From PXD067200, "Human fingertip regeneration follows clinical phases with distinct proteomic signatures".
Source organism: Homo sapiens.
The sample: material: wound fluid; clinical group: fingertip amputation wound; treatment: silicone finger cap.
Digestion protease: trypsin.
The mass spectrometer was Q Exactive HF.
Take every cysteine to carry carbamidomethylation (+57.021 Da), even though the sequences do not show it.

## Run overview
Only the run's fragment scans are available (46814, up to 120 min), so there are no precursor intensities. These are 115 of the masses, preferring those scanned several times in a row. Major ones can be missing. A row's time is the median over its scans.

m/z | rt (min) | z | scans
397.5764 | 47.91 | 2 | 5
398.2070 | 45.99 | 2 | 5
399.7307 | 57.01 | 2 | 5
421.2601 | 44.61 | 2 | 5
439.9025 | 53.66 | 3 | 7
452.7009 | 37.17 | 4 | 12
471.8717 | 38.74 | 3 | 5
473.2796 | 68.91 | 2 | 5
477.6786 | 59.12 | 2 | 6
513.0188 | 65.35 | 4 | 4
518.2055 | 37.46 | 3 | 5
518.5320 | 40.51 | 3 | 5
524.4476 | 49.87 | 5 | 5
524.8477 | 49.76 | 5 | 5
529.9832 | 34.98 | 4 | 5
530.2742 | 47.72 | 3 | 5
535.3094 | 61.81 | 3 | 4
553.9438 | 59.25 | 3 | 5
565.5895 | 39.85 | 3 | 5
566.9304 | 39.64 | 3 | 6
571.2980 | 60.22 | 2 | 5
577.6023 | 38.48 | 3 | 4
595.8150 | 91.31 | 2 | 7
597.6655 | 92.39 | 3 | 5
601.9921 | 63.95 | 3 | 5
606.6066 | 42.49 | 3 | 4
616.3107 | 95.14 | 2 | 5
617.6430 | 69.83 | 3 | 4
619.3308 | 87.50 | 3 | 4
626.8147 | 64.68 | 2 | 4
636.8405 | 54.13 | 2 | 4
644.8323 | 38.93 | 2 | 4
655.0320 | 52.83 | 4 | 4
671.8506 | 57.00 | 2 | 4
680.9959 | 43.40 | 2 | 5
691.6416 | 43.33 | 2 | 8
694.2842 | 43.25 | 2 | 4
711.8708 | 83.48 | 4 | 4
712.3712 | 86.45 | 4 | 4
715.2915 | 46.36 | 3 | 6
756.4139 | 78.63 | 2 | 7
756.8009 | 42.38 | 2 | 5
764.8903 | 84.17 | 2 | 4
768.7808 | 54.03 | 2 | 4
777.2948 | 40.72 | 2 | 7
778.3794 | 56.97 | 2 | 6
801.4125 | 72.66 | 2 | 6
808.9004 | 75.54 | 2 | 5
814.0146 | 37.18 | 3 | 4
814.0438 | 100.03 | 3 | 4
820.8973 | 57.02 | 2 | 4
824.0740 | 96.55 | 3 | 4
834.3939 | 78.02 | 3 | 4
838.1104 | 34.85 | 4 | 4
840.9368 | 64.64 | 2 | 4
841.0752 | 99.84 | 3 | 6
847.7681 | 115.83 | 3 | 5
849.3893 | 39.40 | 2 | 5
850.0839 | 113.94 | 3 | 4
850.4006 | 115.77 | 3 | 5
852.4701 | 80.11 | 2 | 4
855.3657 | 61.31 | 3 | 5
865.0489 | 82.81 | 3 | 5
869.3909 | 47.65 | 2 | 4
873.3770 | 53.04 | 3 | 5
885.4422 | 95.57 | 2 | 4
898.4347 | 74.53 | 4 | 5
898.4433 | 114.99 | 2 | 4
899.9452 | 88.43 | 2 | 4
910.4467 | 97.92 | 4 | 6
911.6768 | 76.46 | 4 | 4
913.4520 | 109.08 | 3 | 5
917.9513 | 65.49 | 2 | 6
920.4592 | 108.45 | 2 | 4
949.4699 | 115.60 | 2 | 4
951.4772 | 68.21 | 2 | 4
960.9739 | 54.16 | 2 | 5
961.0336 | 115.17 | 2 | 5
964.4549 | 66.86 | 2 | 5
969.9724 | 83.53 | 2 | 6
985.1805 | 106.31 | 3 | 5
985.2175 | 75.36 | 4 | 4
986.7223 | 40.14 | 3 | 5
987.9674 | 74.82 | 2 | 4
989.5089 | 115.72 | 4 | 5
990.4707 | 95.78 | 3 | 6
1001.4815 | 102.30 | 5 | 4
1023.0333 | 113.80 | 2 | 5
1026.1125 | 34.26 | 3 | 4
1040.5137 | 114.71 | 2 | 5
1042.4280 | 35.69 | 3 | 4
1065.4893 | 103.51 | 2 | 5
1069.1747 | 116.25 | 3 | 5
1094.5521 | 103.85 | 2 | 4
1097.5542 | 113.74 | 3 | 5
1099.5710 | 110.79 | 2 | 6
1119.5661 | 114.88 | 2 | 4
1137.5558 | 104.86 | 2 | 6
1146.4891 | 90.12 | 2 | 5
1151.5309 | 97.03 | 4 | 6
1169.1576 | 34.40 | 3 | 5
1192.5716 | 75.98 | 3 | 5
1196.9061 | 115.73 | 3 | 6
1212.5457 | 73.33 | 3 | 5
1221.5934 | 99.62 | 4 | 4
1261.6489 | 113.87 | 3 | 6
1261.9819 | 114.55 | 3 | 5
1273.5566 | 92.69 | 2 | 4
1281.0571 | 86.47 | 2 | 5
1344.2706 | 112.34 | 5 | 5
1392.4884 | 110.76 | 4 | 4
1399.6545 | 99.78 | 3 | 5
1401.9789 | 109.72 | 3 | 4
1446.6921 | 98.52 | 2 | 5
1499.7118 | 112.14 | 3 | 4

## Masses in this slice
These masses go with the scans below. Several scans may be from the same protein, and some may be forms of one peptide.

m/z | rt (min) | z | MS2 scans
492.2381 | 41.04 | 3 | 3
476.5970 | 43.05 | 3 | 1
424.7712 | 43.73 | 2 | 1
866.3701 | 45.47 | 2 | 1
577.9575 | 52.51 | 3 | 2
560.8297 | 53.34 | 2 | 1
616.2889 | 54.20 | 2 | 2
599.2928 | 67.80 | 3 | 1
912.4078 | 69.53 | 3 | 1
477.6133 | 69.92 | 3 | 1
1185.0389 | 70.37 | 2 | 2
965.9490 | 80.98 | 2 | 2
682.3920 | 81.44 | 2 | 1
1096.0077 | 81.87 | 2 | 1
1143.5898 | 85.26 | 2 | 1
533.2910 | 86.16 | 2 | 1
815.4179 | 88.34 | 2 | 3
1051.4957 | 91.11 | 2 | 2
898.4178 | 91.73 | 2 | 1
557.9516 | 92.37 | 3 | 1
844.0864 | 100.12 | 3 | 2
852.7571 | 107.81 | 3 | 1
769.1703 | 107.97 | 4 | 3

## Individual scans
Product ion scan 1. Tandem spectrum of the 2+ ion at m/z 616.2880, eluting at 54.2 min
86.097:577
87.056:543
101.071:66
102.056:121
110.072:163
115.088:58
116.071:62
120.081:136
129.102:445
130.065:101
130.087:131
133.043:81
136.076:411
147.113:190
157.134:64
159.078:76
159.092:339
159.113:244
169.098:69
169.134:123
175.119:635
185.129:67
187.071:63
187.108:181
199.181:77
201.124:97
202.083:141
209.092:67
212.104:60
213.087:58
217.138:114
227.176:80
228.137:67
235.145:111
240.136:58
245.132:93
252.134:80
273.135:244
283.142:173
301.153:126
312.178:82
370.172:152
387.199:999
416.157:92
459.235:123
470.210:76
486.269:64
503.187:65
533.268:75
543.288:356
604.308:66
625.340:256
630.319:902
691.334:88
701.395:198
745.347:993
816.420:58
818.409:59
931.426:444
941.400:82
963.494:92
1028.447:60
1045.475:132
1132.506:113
Sequence: VSNWDSGVPDR
Probability correct: 99%
Peak annotations:
87.056,immonium N
159.092,immonium W
159.113,a2+
169.098,b2-H2O+
175.119,y1+
187.108,b2+
202.083,internal-SN
213.087,internal-PD
283.142,b3-H2O+
301.153,b3+
370.172,y3-NH3+
387.199,y3+
416.157,internal-NWD
486.269,y4+
503.187,internal-SNWD
543.288,y5+
630.319,y6+
745.347,y7+
931.426,y8+
1028.447,y9-NH3+
1045.475,y9+
1132.506,y10+

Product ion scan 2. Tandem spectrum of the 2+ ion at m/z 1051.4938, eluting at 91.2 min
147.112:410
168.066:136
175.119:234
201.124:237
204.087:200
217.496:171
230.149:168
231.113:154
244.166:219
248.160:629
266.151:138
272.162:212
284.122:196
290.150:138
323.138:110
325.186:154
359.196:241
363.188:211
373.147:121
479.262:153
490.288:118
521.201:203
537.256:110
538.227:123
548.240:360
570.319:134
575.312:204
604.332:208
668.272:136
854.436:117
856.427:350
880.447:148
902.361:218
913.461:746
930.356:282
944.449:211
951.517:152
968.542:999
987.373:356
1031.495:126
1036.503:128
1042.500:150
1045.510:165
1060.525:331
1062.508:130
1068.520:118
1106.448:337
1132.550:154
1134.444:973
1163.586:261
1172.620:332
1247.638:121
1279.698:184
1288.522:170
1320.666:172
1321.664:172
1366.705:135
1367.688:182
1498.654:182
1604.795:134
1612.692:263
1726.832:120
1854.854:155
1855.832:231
Sequence: [Gln->pyro-Glu]-QFGPYCGHGFPGPLNIETK
Probability correct: 99%
Peak annotations:
147.112,y1+
230.149,y2-H2O+
231.113,a2+
248.160,y2+
325.186,internal-PLN
359.196,y3-H2O+
479.262,internal-PGPLN
490.288,y4+
604.332,y5+
902.361,a8+
930.356,b8+
951.517,y9-NH3+
968.542,y9+
987.373,b9+
1042.500,parent-H2O++
1106.448,a10+
1134.444,b10+
1172.620,y11+
1288.522,b12+
1366.705,y13+
1498.654,b14+
1612.692,b15+
1854.854,b17+

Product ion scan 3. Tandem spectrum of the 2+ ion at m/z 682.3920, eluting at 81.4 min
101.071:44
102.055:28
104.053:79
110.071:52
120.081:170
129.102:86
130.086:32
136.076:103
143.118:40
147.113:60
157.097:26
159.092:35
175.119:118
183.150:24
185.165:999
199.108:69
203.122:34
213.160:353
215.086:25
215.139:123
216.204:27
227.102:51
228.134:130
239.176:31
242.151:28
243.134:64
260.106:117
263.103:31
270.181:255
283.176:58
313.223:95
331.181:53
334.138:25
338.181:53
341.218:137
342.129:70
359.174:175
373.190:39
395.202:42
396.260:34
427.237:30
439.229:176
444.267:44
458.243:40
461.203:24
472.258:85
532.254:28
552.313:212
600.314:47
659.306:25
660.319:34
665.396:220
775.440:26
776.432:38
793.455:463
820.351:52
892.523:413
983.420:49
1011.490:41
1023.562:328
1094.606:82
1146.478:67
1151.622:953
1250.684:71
Sequence: IVGAMVQIITYR
Probability correct: 99%
Peak annotations:
101.071,immonium Q
104.053,immonium M
129.102,internal-VG-CO
136.076,immonium Y
157.097,internal-VG
175.119,y1+
185.165,a2+
213.160,b2+
215.139,internal-IT
228.134,internal-VQ
242.151,internal-QI
260.106,internal-GAM
270.181,b3+
313.223,a4+
338.181,y2+
341.218,b4+
359.174,internal-MVQ
439.229,y3+
472.258,b5+
552.313,y4+
665.396,y5+
775.440,y6-H2O+
776.432,y6-NH3+
793.455,y6+
892.523,y7+
1023.562,y8+
1094.606,y9+
1151.622,y10+
1250.684,y11+

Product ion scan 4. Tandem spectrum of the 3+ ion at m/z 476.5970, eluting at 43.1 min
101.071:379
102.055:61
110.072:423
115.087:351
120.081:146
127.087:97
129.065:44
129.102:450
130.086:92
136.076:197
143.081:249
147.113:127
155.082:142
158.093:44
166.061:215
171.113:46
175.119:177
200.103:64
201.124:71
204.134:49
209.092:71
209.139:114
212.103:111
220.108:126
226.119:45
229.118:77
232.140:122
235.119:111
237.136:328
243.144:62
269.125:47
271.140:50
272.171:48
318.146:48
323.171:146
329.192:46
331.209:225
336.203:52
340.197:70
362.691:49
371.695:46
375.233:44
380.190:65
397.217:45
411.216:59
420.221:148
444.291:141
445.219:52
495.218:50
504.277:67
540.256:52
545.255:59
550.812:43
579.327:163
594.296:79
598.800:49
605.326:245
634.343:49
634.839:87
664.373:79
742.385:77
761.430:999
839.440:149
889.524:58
Sequence: AAQGPNKPGYLVGR
Probability correct: 99%
Peak annotations:
101.071,immonium Q
115.087,a2+
136.076,immonium Y
143.081,b2+
158.093,y1-NH3+
175.119,y1+
232.140,y2+
243.144,a3+
269.125,internal-GPN
271.140,b3+
318.146,internal-PGY
331.209,y3+
340.197,internal-PNK
397.217,internal-GPNK
411.216,b9++
444.291,y4+
550.812,y10++
579.327,y11++
634.839,y12-NH3++
664.373,y6+
761.430,y7+
889.524,y8+

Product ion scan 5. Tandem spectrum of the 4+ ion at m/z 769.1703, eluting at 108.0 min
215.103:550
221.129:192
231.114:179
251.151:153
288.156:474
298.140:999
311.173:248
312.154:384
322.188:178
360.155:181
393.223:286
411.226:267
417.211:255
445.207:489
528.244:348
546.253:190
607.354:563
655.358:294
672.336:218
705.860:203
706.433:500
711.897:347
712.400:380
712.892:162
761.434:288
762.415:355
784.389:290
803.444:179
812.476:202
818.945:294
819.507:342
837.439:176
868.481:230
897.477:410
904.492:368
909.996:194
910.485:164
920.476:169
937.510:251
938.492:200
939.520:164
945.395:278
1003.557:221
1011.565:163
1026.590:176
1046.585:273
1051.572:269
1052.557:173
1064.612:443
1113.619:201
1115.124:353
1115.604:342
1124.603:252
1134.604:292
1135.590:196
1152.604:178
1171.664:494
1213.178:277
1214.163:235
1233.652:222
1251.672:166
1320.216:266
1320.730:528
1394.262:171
Sequence: VDPVNFKLLSHCLLVTLAAHLPAEFTPA
Probability correct: 99%
Peak annotations:
215.103,b2+
288.156,y3+
298.140,internal-PAE
311.173,internal-PVN
312.154,b3+
322.188,internal-AHL
393.223,internal-LAAH
411.226,b4+
417.211,y4-H2O+
445.207,internal-PAEF
546.253,y5-H2O+
672.336,b6+
705.860,b12++
762.415,b13++
818.945,b14++
868.481,b15++
909.996,b16-H2O++
910.485,b16-NH3++
1026.590,b9+
1046.585,b19++
1113.619,b10+
1115.124,b20++
1171.664,b21++
1233.652,b11-NH3+
1320.216,b24++

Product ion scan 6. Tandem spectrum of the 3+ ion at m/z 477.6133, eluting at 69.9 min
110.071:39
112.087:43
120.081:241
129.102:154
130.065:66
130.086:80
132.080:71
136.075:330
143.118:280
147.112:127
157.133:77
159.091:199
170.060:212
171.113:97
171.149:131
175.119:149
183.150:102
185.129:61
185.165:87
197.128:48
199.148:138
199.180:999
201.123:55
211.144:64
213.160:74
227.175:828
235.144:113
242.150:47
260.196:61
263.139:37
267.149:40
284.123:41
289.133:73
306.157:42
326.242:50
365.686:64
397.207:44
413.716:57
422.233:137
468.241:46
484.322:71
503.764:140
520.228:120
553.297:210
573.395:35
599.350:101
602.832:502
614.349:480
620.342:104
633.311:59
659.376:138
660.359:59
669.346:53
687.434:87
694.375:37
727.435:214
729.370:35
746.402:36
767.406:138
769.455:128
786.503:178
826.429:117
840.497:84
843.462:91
Sequence: LLVVLLCCLATR
Probability correct: 90%
Peak annotations:
112.087,immonium R-NH3
175.119,y1+
199.180,a2+
227.175,b2+
326.242,b3+
503.764,y8++
553.297,y9++
602.832,y10++
659.376,y11++

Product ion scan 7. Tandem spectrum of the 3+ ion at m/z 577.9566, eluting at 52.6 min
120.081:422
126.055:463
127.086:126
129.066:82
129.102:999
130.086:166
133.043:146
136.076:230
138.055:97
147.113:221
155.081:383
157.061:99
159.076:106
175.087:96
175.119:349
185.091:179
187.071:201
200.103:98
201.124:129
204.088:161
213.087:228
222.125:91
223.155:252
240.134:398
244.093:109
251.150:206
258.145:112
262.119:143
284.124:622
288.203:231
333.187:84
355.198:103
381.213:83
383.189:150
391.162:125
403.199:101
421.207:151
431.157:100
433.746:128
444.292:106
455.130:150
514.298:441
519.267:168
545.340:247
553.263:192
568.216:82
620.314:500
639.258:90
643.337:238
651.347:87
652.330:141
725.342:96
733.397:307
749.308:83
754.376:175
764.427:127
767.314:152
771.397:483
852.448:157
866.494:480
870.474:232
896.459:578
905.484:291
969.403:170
Sequence: [Acetyl]-DCHLAQVPSHTVVAR
Probability correct: 30%
Peak annotations:
133.043,immonium C(cam)
175.119,y1+
333.187,y6-NH3++
433.746,y8++
444.292,y4+
455.130,b3+
545.340,y5+
568.216,b4+
639.258,b5+
749.308,b6-H2O+
767.314,b6+
866.494,y8+

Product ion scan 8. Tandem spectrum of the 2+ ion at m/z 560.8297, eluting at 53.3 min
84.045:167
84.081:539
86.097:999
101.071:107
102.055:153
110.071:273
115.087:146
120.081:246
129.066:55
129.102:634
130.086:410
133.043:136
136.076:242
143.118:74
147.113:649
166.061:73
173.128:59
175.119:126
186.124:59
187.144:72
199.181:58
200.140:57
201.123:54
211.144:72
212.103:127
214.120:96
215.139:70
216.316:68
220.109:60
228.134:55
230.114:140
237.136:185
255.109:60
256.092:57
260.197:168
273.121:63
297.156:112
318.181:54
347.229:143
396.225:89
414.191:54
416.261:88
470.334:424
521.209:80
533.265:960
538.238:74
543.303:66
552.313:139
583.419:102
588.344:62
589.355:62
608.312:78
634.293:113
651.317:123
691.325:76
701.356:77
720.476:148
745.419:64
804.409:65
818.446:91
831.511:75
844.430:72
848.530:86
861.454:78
Sequence: DR[Deamidated]QHLPLIK
Probability correct: 90%
Peak annotations:
84.045,immonium Q-NH3
84.081,immonium K-NH3
86.097,immonium L/I
101.071,immonium Q
110.071,immonium H
129.102,y1-H2O+
130.086,y1-NH3+
147.113,y1+
211.144,internal-LP
255.109,b2-H2O+
256.092,b2-NH3+
260.197,y2+
273.121,b2+
416.261,y7-NH3++
470.334,y4+
521.209,b4-NH3+
538.238,b4+
552.313,parent-NH3++
583.419,y5+
634.293,b5-NH3+
651.317,b5+
720.476,y6+
831.511,y7-NH3+
844.430,b7-NH3+
848.530,y7+
861.454,b7+

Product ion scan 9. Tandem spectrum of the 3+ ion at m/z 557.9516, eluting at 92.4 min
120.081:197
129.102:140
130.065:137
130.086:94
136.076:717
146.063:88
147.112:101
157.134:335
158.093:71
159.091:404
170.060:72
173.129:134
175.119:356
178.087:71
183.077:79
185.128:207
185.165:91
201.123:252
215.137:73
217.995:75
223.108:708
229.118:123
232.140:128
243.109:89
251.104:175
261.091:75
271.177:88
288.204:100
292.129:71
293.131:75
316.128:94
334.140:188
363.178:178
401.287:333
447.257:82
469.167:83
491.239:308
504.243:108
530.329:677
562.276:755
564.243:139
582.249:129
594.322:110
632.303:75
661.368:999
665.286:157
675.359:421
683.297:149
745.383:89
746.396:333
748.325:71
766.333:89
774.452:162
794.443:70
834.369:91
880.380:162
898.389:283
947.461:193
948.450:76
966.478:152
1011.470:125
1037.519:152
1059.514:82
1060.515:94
Sequence: [Acetyl]-DSHSLTTNIMEILR
Probability correct: 65%
Peak annotations:
158.093,y1-NH3+
175.119,y1+
271.177,y2-NH3+
288.204,y2+
401.287,y3+
469.167,b4+
530.329,y4+
564.243,b5-H2O+
582.249,b5+
661.368,y5+
665.286,b6-H2O+
683.297,b6+
766.333,b7-H2O+
774.452,y6+
880.380,b8-H2O+
898.389,b8+
1011.470,b9+

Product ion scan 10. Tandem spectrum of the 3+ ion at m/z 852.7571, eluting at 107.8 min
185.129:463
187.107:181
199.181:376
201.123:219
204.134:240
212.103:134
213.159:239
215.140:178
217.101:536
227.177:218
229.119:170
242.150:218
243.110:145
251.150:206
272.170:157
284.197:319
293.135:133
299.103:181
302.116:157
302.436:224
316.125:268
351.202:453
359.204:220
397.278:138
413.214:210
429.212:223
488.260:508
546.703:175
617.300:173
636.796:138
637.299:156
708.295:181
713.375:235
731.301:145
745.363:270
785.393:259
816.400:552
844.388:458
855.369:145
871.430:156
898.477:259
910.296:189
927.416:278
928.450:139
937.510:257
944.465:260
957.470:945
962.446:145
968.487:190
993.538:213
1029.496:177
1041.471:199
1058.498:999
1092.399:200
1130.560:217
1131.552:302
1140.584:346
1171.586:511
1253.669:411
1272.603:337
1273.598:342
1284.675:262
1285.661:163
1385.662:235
Sequence: [Delta:H(2)C(2)]-SMGGKEDLIWELLNQAQEHFGK
Probability correct: 80%
Peak annotations:
187.107,y2-NH3+
199.181,internal-LI-CO
201.123,internal-DL-CO
204.134,y2+
217.101,a2+
227.177,internal-LI
229.119,internal-DL
243.110,internal-NQ
302.116,b3+
351.202,y3+
429.212,internal-IWE
488.260,y4+
617.300,y5+
636.796,b11++
637.299,b11++ iso1
731.301,b7+
745.363,y6+
816.400,y7+
844.388,b8+
927.416,y8-NH3+
944.465,y8+
957.470,b9+
1041.471,y9-NH3+
1058.498,y9+
1171.586,y10+
1272.603,b11+
1273.598,b11+ iso1
1284.675,y11+
1385.662,b12+

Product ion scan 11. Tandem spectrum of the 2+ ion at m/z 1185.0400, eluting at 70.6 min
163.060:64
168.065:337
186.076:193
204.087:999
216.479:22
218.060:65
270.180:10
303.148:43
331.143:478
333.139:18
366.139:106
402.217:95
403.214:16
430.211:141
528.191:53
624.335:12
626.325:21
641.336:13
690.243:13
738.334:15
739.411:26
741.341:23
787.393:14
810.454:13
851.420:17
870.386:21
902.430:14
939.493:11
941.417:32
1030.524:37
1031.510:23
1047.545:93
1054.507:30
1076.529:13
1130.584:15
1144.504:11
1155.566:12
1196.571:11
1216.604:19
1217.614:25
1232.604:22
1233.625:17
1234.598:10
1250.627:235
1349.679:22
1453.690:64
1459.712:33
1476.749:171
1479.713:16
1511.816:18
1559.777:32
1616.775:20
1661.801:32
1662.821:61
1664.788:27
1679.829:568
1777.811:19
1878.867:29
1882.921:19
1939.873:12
Sequence: CGLVPVLAENYN[Glycan:HexNAc2Hex3]K
Probability correct: 90%
Peak annotations:
168.065,ox HexNAc-2H2O
186.076,ox HexNAc-H2O
204.087,ox HexNAc
218.060,b2+
270.180,internal-GLV
303.148,a3+
331.143,b3+
366.139,ox HexHexNAc
402.217,a4+
430.211,b4+
528.191,ox Hex2HexNAc
624.335,internal-PVLAEN
626.325,b6+
738.334,y6+
739.411,b7+
810.454,b8+
851.420,y7+
939.493,b9+
1030.524,y9-NH3+
1047.545,y9+
1216.604,b11+
1217.614,b11+ iso1
1476.749,Y0+
1679.829,Y1+
1882.921,Y2+

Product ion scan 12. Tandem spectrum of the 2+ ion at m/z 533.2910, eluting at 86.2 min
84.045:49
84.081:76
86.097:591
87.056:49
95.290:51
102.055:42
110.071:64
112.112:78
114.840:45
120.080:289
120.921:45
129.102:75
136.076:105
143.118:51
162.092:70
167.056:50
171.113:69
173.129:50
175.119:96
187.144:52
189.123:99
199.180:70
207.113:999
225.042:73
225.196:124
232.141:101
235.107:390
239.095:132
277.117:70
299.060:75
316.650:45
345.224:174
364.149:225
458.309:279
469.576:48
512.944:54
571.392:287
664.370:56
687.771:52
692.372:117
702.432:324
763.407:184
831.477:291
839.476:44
Sequence: SFEMLILGR
Probability correct: 99%
Peak annotations:
84.045,immonium E-H2O
86.097,immonium L/I
102.055,immonium E
120.080,immonium F
143.118,internal-LG-CO
171.113,internal-LG
175.119,y1+
207.113,a2+
232.141,y2+
235.107,b2+
277.117,internal-FE
345.224,y3+
364.149,b3+
458.309,y4+
571.392,y5+
702.432,y6+
831.477,y7+

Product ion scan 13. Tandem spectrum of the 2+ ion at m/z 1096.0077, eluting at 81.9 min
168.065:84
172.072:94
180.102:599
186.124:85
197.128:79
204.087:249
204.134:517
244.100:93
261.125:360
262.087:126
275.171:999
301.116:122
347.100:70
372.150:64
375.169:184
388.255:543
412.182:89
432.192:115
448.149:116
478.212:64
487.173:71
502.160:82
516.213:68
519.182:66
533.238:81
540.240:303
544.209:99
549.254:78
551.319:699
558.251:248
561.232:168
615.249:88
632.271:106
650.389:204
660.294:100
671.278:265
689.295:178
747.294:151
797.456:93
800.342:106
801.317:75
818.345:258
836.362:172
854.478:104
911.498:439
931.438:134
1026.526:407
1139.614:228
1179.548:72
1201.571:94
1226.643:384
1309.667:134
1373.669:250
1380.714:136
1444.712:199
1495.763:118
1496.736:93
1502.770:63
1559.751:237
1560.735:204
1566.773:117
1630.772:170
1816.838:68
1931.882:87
Sequence: IM[Oxidation]NGEADAM[Oxidation]SLDGGFVYIAGK
Probability correct: 99%
Peak annotations:
172.072,internal-NG
186.124,y2-H2O+
197.128,b2-CH4SO+
204.134,y2+
261.125,b2+
262.087,internal-M[Oxidation]N
275.171,y3+
301.116,internal-NGE
372.150,internal-NGEA
375.169,b3+
388.255,y4+
432.192,b4+
448.149,internal-M[Oxidation]NGE
533.238,a5+
544.209,b5-NH3+
551.319,y5+
561.232,b5+
615.249,b6-NH3+
632.271,b6+
650.389,y6+
747.294,b7+
797.456,y7+
854.478,y8+
911.498,y9+
1026.526,y10+
1139.614,y11+
1226.643,y12+
1373.669,y13+
1380.714,y14-CH4SO+
1444.712,y14+
1559.751,y15+
1566.773,y16-CH4SO+
1630.772,y16+
1816.838,y18+

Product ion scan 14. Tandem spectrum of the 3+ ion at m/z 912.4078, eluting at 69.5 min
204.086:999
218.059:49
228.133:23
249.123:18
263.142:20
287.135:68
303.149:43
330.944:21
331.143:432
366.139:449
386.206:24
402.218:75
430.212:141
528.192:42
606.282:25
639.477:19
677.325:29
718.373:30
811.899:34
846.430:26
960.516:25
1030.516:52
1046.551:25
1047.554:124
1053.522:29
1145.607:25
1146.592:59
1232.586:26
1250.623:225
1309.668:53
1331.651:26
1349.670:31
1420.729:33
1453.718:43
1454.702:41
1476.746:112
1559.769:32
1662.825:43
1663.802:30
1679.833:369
Sequence: CGLVPVLAENYN[Glycan:HexNAc3Hex4]K isolated at M+1
Probability correct: 90%
Peak annotations:
204.086,ox HexNAc
218.059,b2+
303.149,a3+
331.143,b3+
366.139,ox HexHexNAc
402.218,a4+
430.212,b4+
528.192,ox Hex2HexNAc
1030.516,y9-NH3+
1047.554,y9+
1476.746,Y0+
1679.833,Y1+

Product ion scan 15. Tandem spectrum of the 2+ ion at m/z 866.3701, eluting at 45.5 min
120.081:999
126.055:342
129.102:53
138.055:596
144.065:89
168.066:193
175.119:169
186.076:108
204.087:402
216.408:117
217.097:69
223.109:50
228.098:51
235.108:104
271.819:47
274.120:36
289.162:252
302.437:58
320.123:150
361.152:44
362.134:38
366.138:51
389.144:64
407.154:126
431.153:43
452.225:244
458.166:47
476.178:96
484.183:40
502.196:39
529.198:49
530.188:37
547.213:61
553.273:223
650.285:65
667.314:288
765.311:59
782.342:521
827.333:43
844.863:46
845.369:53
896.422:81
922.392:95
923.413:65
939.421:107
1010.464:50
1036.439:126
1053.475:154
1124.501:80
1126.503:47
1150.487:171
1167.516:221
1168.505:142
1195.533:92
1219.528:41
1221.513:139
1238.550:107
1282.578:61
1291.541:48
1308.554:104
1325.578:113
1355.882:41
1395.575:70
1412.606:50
Sequence: GDFSSANNR[Deamidated]DNTYNR
Probability correct: 90%
Peak annotations:
120.081,immonium F
175.119,y1+
217.097,internal-FS-H2O
235.108,internal-FS
289.162,y2+
320.123,b3+
389.144,b4-H2O+
407.154,b4+
452.225,y3+
476.178,b5-H2O+
547.213,b6-H2O+
553.273,y4+
650.285,y5-NH3+
667.314,y5+
765.311,y6-NH3+
782.342,y6+
922.392,y7-NH3+
939.421,y7+
1036.439,y8-NH3+
1053.475,y8+
1150.487,y9-NH3+
1167.516,y9+
1221.513,y10-NH3+
1238.550,y10+
1308.554,y11-NH3+
1325.578,y11+
1395.575,y12-NH3+
1412.606,y12+

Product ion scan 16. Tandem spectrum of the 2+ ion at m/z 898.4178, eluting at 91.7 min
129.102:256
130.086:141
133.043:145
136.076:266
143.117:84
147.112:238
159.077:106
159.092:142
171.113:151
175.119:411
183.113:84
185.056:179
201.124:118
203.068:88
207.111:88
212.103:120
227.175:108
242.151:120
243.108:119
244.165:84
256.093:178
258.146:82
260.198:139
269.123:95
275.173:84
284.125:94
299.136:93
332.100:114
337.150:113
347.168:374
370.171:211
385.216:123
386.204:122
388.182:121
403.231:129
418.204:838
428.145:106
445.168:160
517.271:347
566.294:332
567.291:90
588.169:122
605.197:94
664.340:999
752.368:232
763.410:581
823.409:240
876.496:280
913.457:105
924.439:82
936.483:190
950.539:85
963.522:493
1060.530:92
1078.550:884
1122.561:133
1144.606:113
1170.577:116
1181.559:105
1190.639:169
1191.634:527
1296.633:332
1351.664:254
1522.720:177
Sequence: DSAGNCLDSLVFVAGDR
Probability correct: 99%
Peak annotations:
133.043,immonium C(cam)
143.117,internal-VA-CO
159.077,internal-SA
171.113,internal-VA
175.119,y1+
183.113,internal-SL-H2O
185.056,b2-H2O+
201.124,internal-SL
203.068,b2+
243.108,internal-AGN
256.093,b3-H2O+
332.100,internal-GNC
347.168,y3+
418.204,y4+
428.145,b5-NH3+
445.168,b5+
517.271,y5+
588.169,b6-NH3+
605.197,b6+
664.340,y6+
763.410,y7+
876.496,y8+
963.522,y9+
1078.550,y10+
1191.634,y11+
1351.664,y12+
1522.720,y14+

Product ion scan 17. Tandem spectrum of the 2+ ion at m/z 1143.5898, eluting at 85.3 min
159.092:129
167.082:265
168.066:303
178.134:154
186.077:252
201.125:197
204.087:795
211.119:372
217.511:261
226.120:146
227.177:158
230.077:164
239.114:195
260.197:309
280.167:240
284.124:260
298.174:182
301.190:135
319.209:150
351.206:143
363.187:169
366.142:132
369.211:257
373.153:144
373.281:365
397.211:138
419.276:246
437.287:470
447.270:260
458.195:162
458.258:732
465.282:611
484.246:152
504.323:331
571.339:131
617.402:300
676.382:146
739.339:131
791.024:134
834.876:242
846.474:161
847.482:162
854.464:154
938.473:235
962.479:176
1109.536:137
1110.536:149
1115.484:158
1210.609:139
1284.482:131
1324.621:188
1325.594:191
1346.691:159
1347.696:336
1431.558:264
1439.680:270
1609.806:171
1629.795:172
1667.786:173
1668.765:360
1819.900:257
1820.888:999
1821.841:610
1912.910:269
Sequence: unidentified

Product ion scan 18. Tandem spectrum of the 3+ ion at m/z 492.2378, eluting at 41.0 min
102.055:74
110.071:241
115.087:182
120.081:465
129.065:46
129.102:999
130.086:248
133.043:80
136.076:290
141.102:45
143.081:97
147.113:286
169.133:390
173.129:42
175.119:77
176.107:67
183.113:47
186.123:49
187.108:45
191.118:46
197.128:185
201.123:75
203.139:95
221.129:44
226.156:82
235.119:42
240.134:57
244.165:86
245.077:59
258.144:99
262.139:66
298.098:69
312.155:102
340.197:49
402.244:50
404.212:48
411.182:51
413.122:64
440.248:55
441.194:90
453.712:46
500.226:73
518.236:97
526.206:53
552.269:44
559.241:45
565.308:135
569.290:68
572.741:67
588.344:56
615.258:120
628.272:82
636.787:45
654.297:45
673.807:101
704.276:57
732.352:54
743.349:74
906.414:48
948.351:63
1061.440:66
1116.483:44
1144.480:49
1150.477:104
Sequence: KPVDEYKDCHLA
Probability correct: 99%
Peak annotations:
102.055,immonium E
110.071,immonium H
133.043,immonium C(cam)
136.076,immonium Y
203.139,y2+
226.156,b2+
312.155,internal-PVD
340.197,y3+
411.182,internal-CHL
413.122,internal-DCH
440.248,b4+
441.194,internal-PVDE
453.712,y7++
500.226,y4+
518.236,y8++
526.206,internal-DCHL
552.269,b5-NH3+
569.290,b5+
615.258,y5+
628.272,b10-NH3++
636.787,b10++
673.807,y11++
732.352,b6+
743.349,y6+
906.414,y7+
1150.477,y9+

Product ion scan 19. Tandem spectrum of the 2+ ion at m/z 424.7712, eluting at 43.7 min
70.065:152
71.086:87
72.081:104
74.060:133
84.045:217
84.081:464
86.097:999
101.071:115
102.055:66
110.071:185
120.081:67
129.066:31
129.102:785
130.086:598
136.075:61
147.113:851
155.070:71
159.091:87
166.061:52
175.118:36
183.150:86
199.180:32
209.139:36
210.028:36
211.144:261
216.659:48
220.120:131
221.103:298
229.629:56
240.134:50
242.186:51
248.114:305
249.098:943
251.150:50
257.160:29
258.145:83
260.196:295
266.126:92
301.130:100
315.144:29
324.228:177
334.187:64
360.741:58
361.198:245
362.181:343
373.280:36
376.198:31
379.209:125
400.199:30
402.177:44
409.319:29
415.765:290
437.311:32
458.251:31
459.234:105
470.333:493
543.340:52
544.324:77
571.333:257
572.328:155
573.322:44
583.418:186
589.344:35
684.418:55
Against scan 8, this peptide measures about 272.12 Da lighter. The peaks in common include that scan's y1+, y2+, y4+ and y5+. Moved by the same mass: that scan's b4+ to 266.126 (b2+ here), b5+ to 379.209 (b3+ here), b7+ to 589.344 (b5+ here).
Sequence: QHLPLIK
Probability correct: 99%
Peak annotations:
70.065,immonium P
84.045,immonium Q-NH3
84.081,immonium K-NH3
86.097,immonium L/I
101.071,a1+
110.071,immonium H
129.102,y1-H2O+
130.086,y1-NH3+
147.113,y1+
183.150,internal-LP-CO
211.144,internal-LP
229.629,b4-H2O++
242.186,y2-H2O+
248.114,b2-H2O+
249.098,b2-NH3+
251.150,internal-HL
260.196,y2+
266.126,b2+
324.228,internal-LPL
360.741,y6++
361.198,b3-H2O+
362.181,b3-NH3+
373.280,y3+
379.209,b3+
415.765,parent-H2O++
437.311,internal-LPLI
458.251,b4-H2O+
459.234,b4-NH3+
470.333,y4+
571.333,b5-H2O+
583.418,y5+
589.344,b5+
684.418,b6-H2O+

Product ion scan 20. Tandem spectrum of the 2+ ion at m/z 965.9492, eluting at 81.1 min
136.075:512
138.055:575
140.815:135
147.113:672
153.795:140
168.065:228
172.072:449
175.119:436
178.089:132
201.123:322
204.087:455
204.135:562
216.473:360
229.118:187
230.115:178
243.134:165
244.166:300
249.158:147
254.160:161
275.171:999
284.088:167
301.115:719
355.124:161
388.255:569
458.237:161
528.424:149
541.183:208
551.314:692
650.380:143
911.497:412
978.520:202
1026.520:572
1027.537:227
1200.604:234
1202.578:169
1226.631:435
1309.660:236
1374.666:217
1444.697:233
Against scan 13, the neutral mass is about 260.12 Da lighter. Recurring here: scan 13's y3+, y4+, y5+, y6+, y9+, y10+, y12+ and y14+. Moved by the same mass: that scan's b4+ to 172.072 (b2+ here), b5+ to 301.115 (b3+ here).
Sequence: NGEADAM[Oxidation]SLDGGFVYIAGK
Probability correct: 99%
Peak annotations:
136.075,immonium Y
147.113,y1+
172.072,b2+
201.123,internal-SL
204.135,y2+
229.118,internal-LD
275.171,y3+
284.088,b3-NH3+
301.115,b3+
355.124,b4-NH3+
388.255,y4+
541.183,b6-NH3+
551.314,y5+
650.380,y6+
911.497,y9+
1026.520,y10+
1226.631,y12+
1444.697,y14+

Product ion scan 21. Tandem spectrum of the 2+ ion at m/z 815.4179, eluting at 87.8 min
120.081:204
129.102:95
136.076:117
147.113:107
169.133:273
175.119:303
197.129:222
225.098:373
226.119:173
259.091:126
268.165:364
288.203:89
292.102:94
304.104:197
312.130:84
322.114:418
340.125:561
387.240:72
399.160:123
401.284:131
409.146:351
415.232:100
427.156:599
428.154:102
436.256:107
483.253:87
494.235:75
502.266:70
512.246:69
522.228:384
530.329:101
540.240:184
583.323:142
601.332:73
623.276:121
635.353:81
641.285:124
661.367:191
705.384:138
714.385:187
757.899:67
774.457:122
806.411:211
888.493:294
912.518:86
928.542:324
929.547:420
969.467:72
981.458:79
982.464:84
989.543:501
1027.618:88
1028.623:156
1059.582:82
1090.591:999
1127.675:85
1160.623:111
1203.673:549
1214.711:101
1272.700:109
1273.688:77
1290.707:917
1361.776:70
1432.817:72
Sequence: DSHSLTTNIMEILR
Probability correct: 99%
Peak annotations:
175.119,y1+
225.098,internal-SH
288.203,y2+
312.130,a3+
322.114,b3-H2O+
340.125,b3+
399.160,a4+
401.284,y3+
409.146,b4-H2O+
427.156,b4+
512.246,a5+
522.228,b5-H2O+
530.329,y4+
540.240,b5+
623.276,b6-H2O+
641.285,b6+
661.367,y5+
705.384,y12-H2O++
714.385,y12++
757.899,y13++
774.457,y6+
806.411,parent-H2O++
888.493,y7+
969.467,b9+
989.543,y8+
1090.591,y9+
1203.673,y10+
1272.700,y11-H2O+
1273.688,y11-NH3+
1290.707,y11+

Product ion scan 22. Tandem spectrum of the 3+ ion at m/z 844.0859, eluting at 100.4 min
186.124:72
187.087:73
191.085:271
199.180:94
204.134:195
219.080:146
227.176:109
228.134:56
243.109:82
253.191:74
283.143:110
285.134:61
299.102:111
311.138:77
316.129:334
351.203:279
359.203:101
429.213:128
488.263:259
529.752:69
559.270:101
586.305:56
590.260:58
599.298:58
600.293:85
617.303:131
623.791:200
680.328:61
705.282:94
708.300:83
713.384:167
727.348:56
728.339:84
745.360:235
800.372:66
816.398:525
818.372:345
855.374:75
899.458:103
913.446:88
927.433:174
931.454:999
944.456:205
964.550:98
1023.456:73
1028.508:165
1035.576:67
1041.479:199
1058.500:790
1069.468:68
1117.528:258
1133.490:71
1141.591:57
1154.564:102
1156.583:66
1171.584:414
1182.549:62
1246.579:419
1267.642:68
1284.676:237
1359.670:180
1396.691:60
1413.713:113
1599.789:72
Sequence: SMGGKEDLIWELLNQAQEHFGK
Probability correct: 99%
Peak annotations:
186.124,y2-H2O+
191.085,a2+
199.180,internal-LI-CO
204.134,y2+
219.080,b2+
227.176,internal-LI
228.134,internal-LN
243.109,internal-NQ
285.134,internal-HF
316.129,internal-WE
351.203,y3+
429.213,internal-IWE
488.263,y4+
529.752,y9++
559.270,b10++
590.260,b6+
599.298,y5-H2O+
617.303,y5+
623.791,b11++
680.328,b12++
705.282,b7+
727.348,y6-H2O+
728.339,y6-NH3+
745.360,y6+
816.398,y7+
818.372,b8+
913.446,b9-H2O+
927.433,y8-NH3+
931.454,b9+
944.456,y8+
1041.479,y9-NH3+
1058.500,y9+
1117.528,b10+
1154.564,y10-NH3+
1156.583,y20++
1171.584,y10+
1246.579,b11+
1267.642,y11-NH3+
1284.676,y11+
1359.670,b12+
1396.691,y12-NH3+
1413.713,y12+
1599.789,y13+

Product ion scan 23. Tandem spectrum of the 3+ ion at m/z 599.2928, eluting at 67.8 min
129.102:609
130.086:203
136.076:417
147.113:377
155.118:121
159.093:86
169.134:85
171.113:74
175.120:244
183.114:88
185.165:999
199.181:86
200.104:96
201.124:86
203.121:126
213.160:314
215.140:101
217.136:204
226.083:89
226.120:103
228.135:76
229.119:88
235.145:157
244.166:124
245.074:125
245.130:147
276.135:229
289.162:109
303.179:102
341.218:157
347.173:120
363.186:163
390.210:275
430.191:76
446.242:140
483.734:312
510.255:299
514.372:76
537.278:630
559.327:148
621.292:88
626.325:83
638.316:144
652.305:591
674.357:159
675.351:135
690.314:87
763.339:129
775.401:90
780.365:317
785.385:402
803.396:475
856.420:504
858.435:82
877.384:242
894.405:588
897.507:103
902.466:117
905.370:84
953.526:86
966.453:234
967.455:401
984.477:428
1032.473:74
Sequence: M[Oxidation]KGLIDEVNQDFTNR
Probability correct: 99%
Peak annotations:
175.120,y1+
276.135,b2+
289.162,y2+
390.210,y3+
446.242,b4+
537.278,y4+
559.327,b5+
621.292,b11-H2O++
652.305,y5+
674.357,b6+
763.339,y6-NH3+
775.401,a7+
780.365,y6+
785.385,b7-H2O+
803.396,b7+
877.384,y7-NH3+
894.405,y7+
902.466,b8+

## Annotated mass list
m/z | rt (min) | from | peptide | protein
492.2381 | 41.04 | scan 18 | KPVDEYKDCHLA | TF
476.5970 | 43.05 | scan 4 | AAQGPNKPGYLVGR | CPN1
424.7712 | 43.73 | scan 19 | QHLPLIK | FGA
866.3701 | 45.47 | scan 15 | GDFSSANNR[Deamidated]DNTYNR | FGA
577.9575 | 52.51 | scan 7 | [Acetyl]-DCHLAQVPSHTVVAR (only a guess) | TF, if the peptide is right
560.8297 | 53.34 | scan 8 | DR[Deamidated]QHLPLIK | FGA
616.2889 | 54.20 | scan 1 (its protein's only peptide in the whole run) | VSNWDSGVPDR | IGKV2D-30 (rests on one peptide)
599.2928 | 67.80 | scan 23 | M[Oxidation]KGLIDEVNQDFTNR | FGA
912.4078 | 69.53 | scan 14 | CGLVPVLAENYN[Glycan:HexNAc3Hex4]K isolated at M+1 | TF
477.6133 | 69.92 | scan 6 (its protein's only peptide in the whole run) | LLVVLLCCLATR | MAB21L4 (rests on one peptide)
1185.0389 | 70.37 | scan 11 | CGLVPVLAENYN[Glycan:HexNAc2Hex3]K | TF
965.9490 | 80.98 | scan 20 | NGEADAM[Oxidation]SLDGGFVYIAGK | TF
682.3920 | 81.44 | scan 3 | IVGAMVQIITYR | MPO
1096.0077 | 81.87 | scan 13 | IM[Oxidation]NGEADAM[Oxidation]SLDGGFVYIAGK | TF
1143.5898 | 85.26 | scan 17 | unknown | -
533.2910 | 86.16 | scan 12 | SFEMLILGR | SLC2A1
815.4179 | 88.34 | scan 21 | DSHSLTTNIMEILR | FGA
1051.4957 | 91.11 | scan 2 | [Gln->pyro-Glu]-QFGPYCGHGFPGPLNIETK | C1S
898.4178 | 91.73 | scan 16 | DSAGNCLDSLVFVAGDR | C1S
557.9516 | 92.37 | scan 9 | [Acetyl]-DSHSLTTNIMEILR (uncertain) | FGA, if the peptide is right
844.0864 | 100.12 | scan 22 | SMGGKEDLIWELLNQAQEHFGK | TF
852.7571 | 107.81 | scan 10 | [Delta:H(2)C(2)]-SMGGKEDLIWELLNQAQEHFGK (uncertain) | TF, if the peptide is right
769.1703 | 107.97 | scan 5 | VDPVNFKLLSHCLLVTLAAHLPAEFTPA | HBA1 (or a close relative)

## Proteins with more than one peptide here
- Scans 2 and 16: 2 peptides of Complement C1s subcomponent (C1S, P09871). These scans cover residues 229-264 of its 688 residues.
- Scans 8, 15, 19, 21 and 23: 5 peptides of Fibrinogen alpha chain (FGA, P02671). These scans cover residues 70-84, 101-129 and 217-225 of its 866 residues. Scan 9 may belong here too.
- Scans 11, 13, 14, 18, 20 and 22: 5 peptides of Serotransferrin (TF, P02787). These scans cover residues 252-263, 274-295 and 400-433 of its 698 residues. Scans 7 and 10 may belong here too.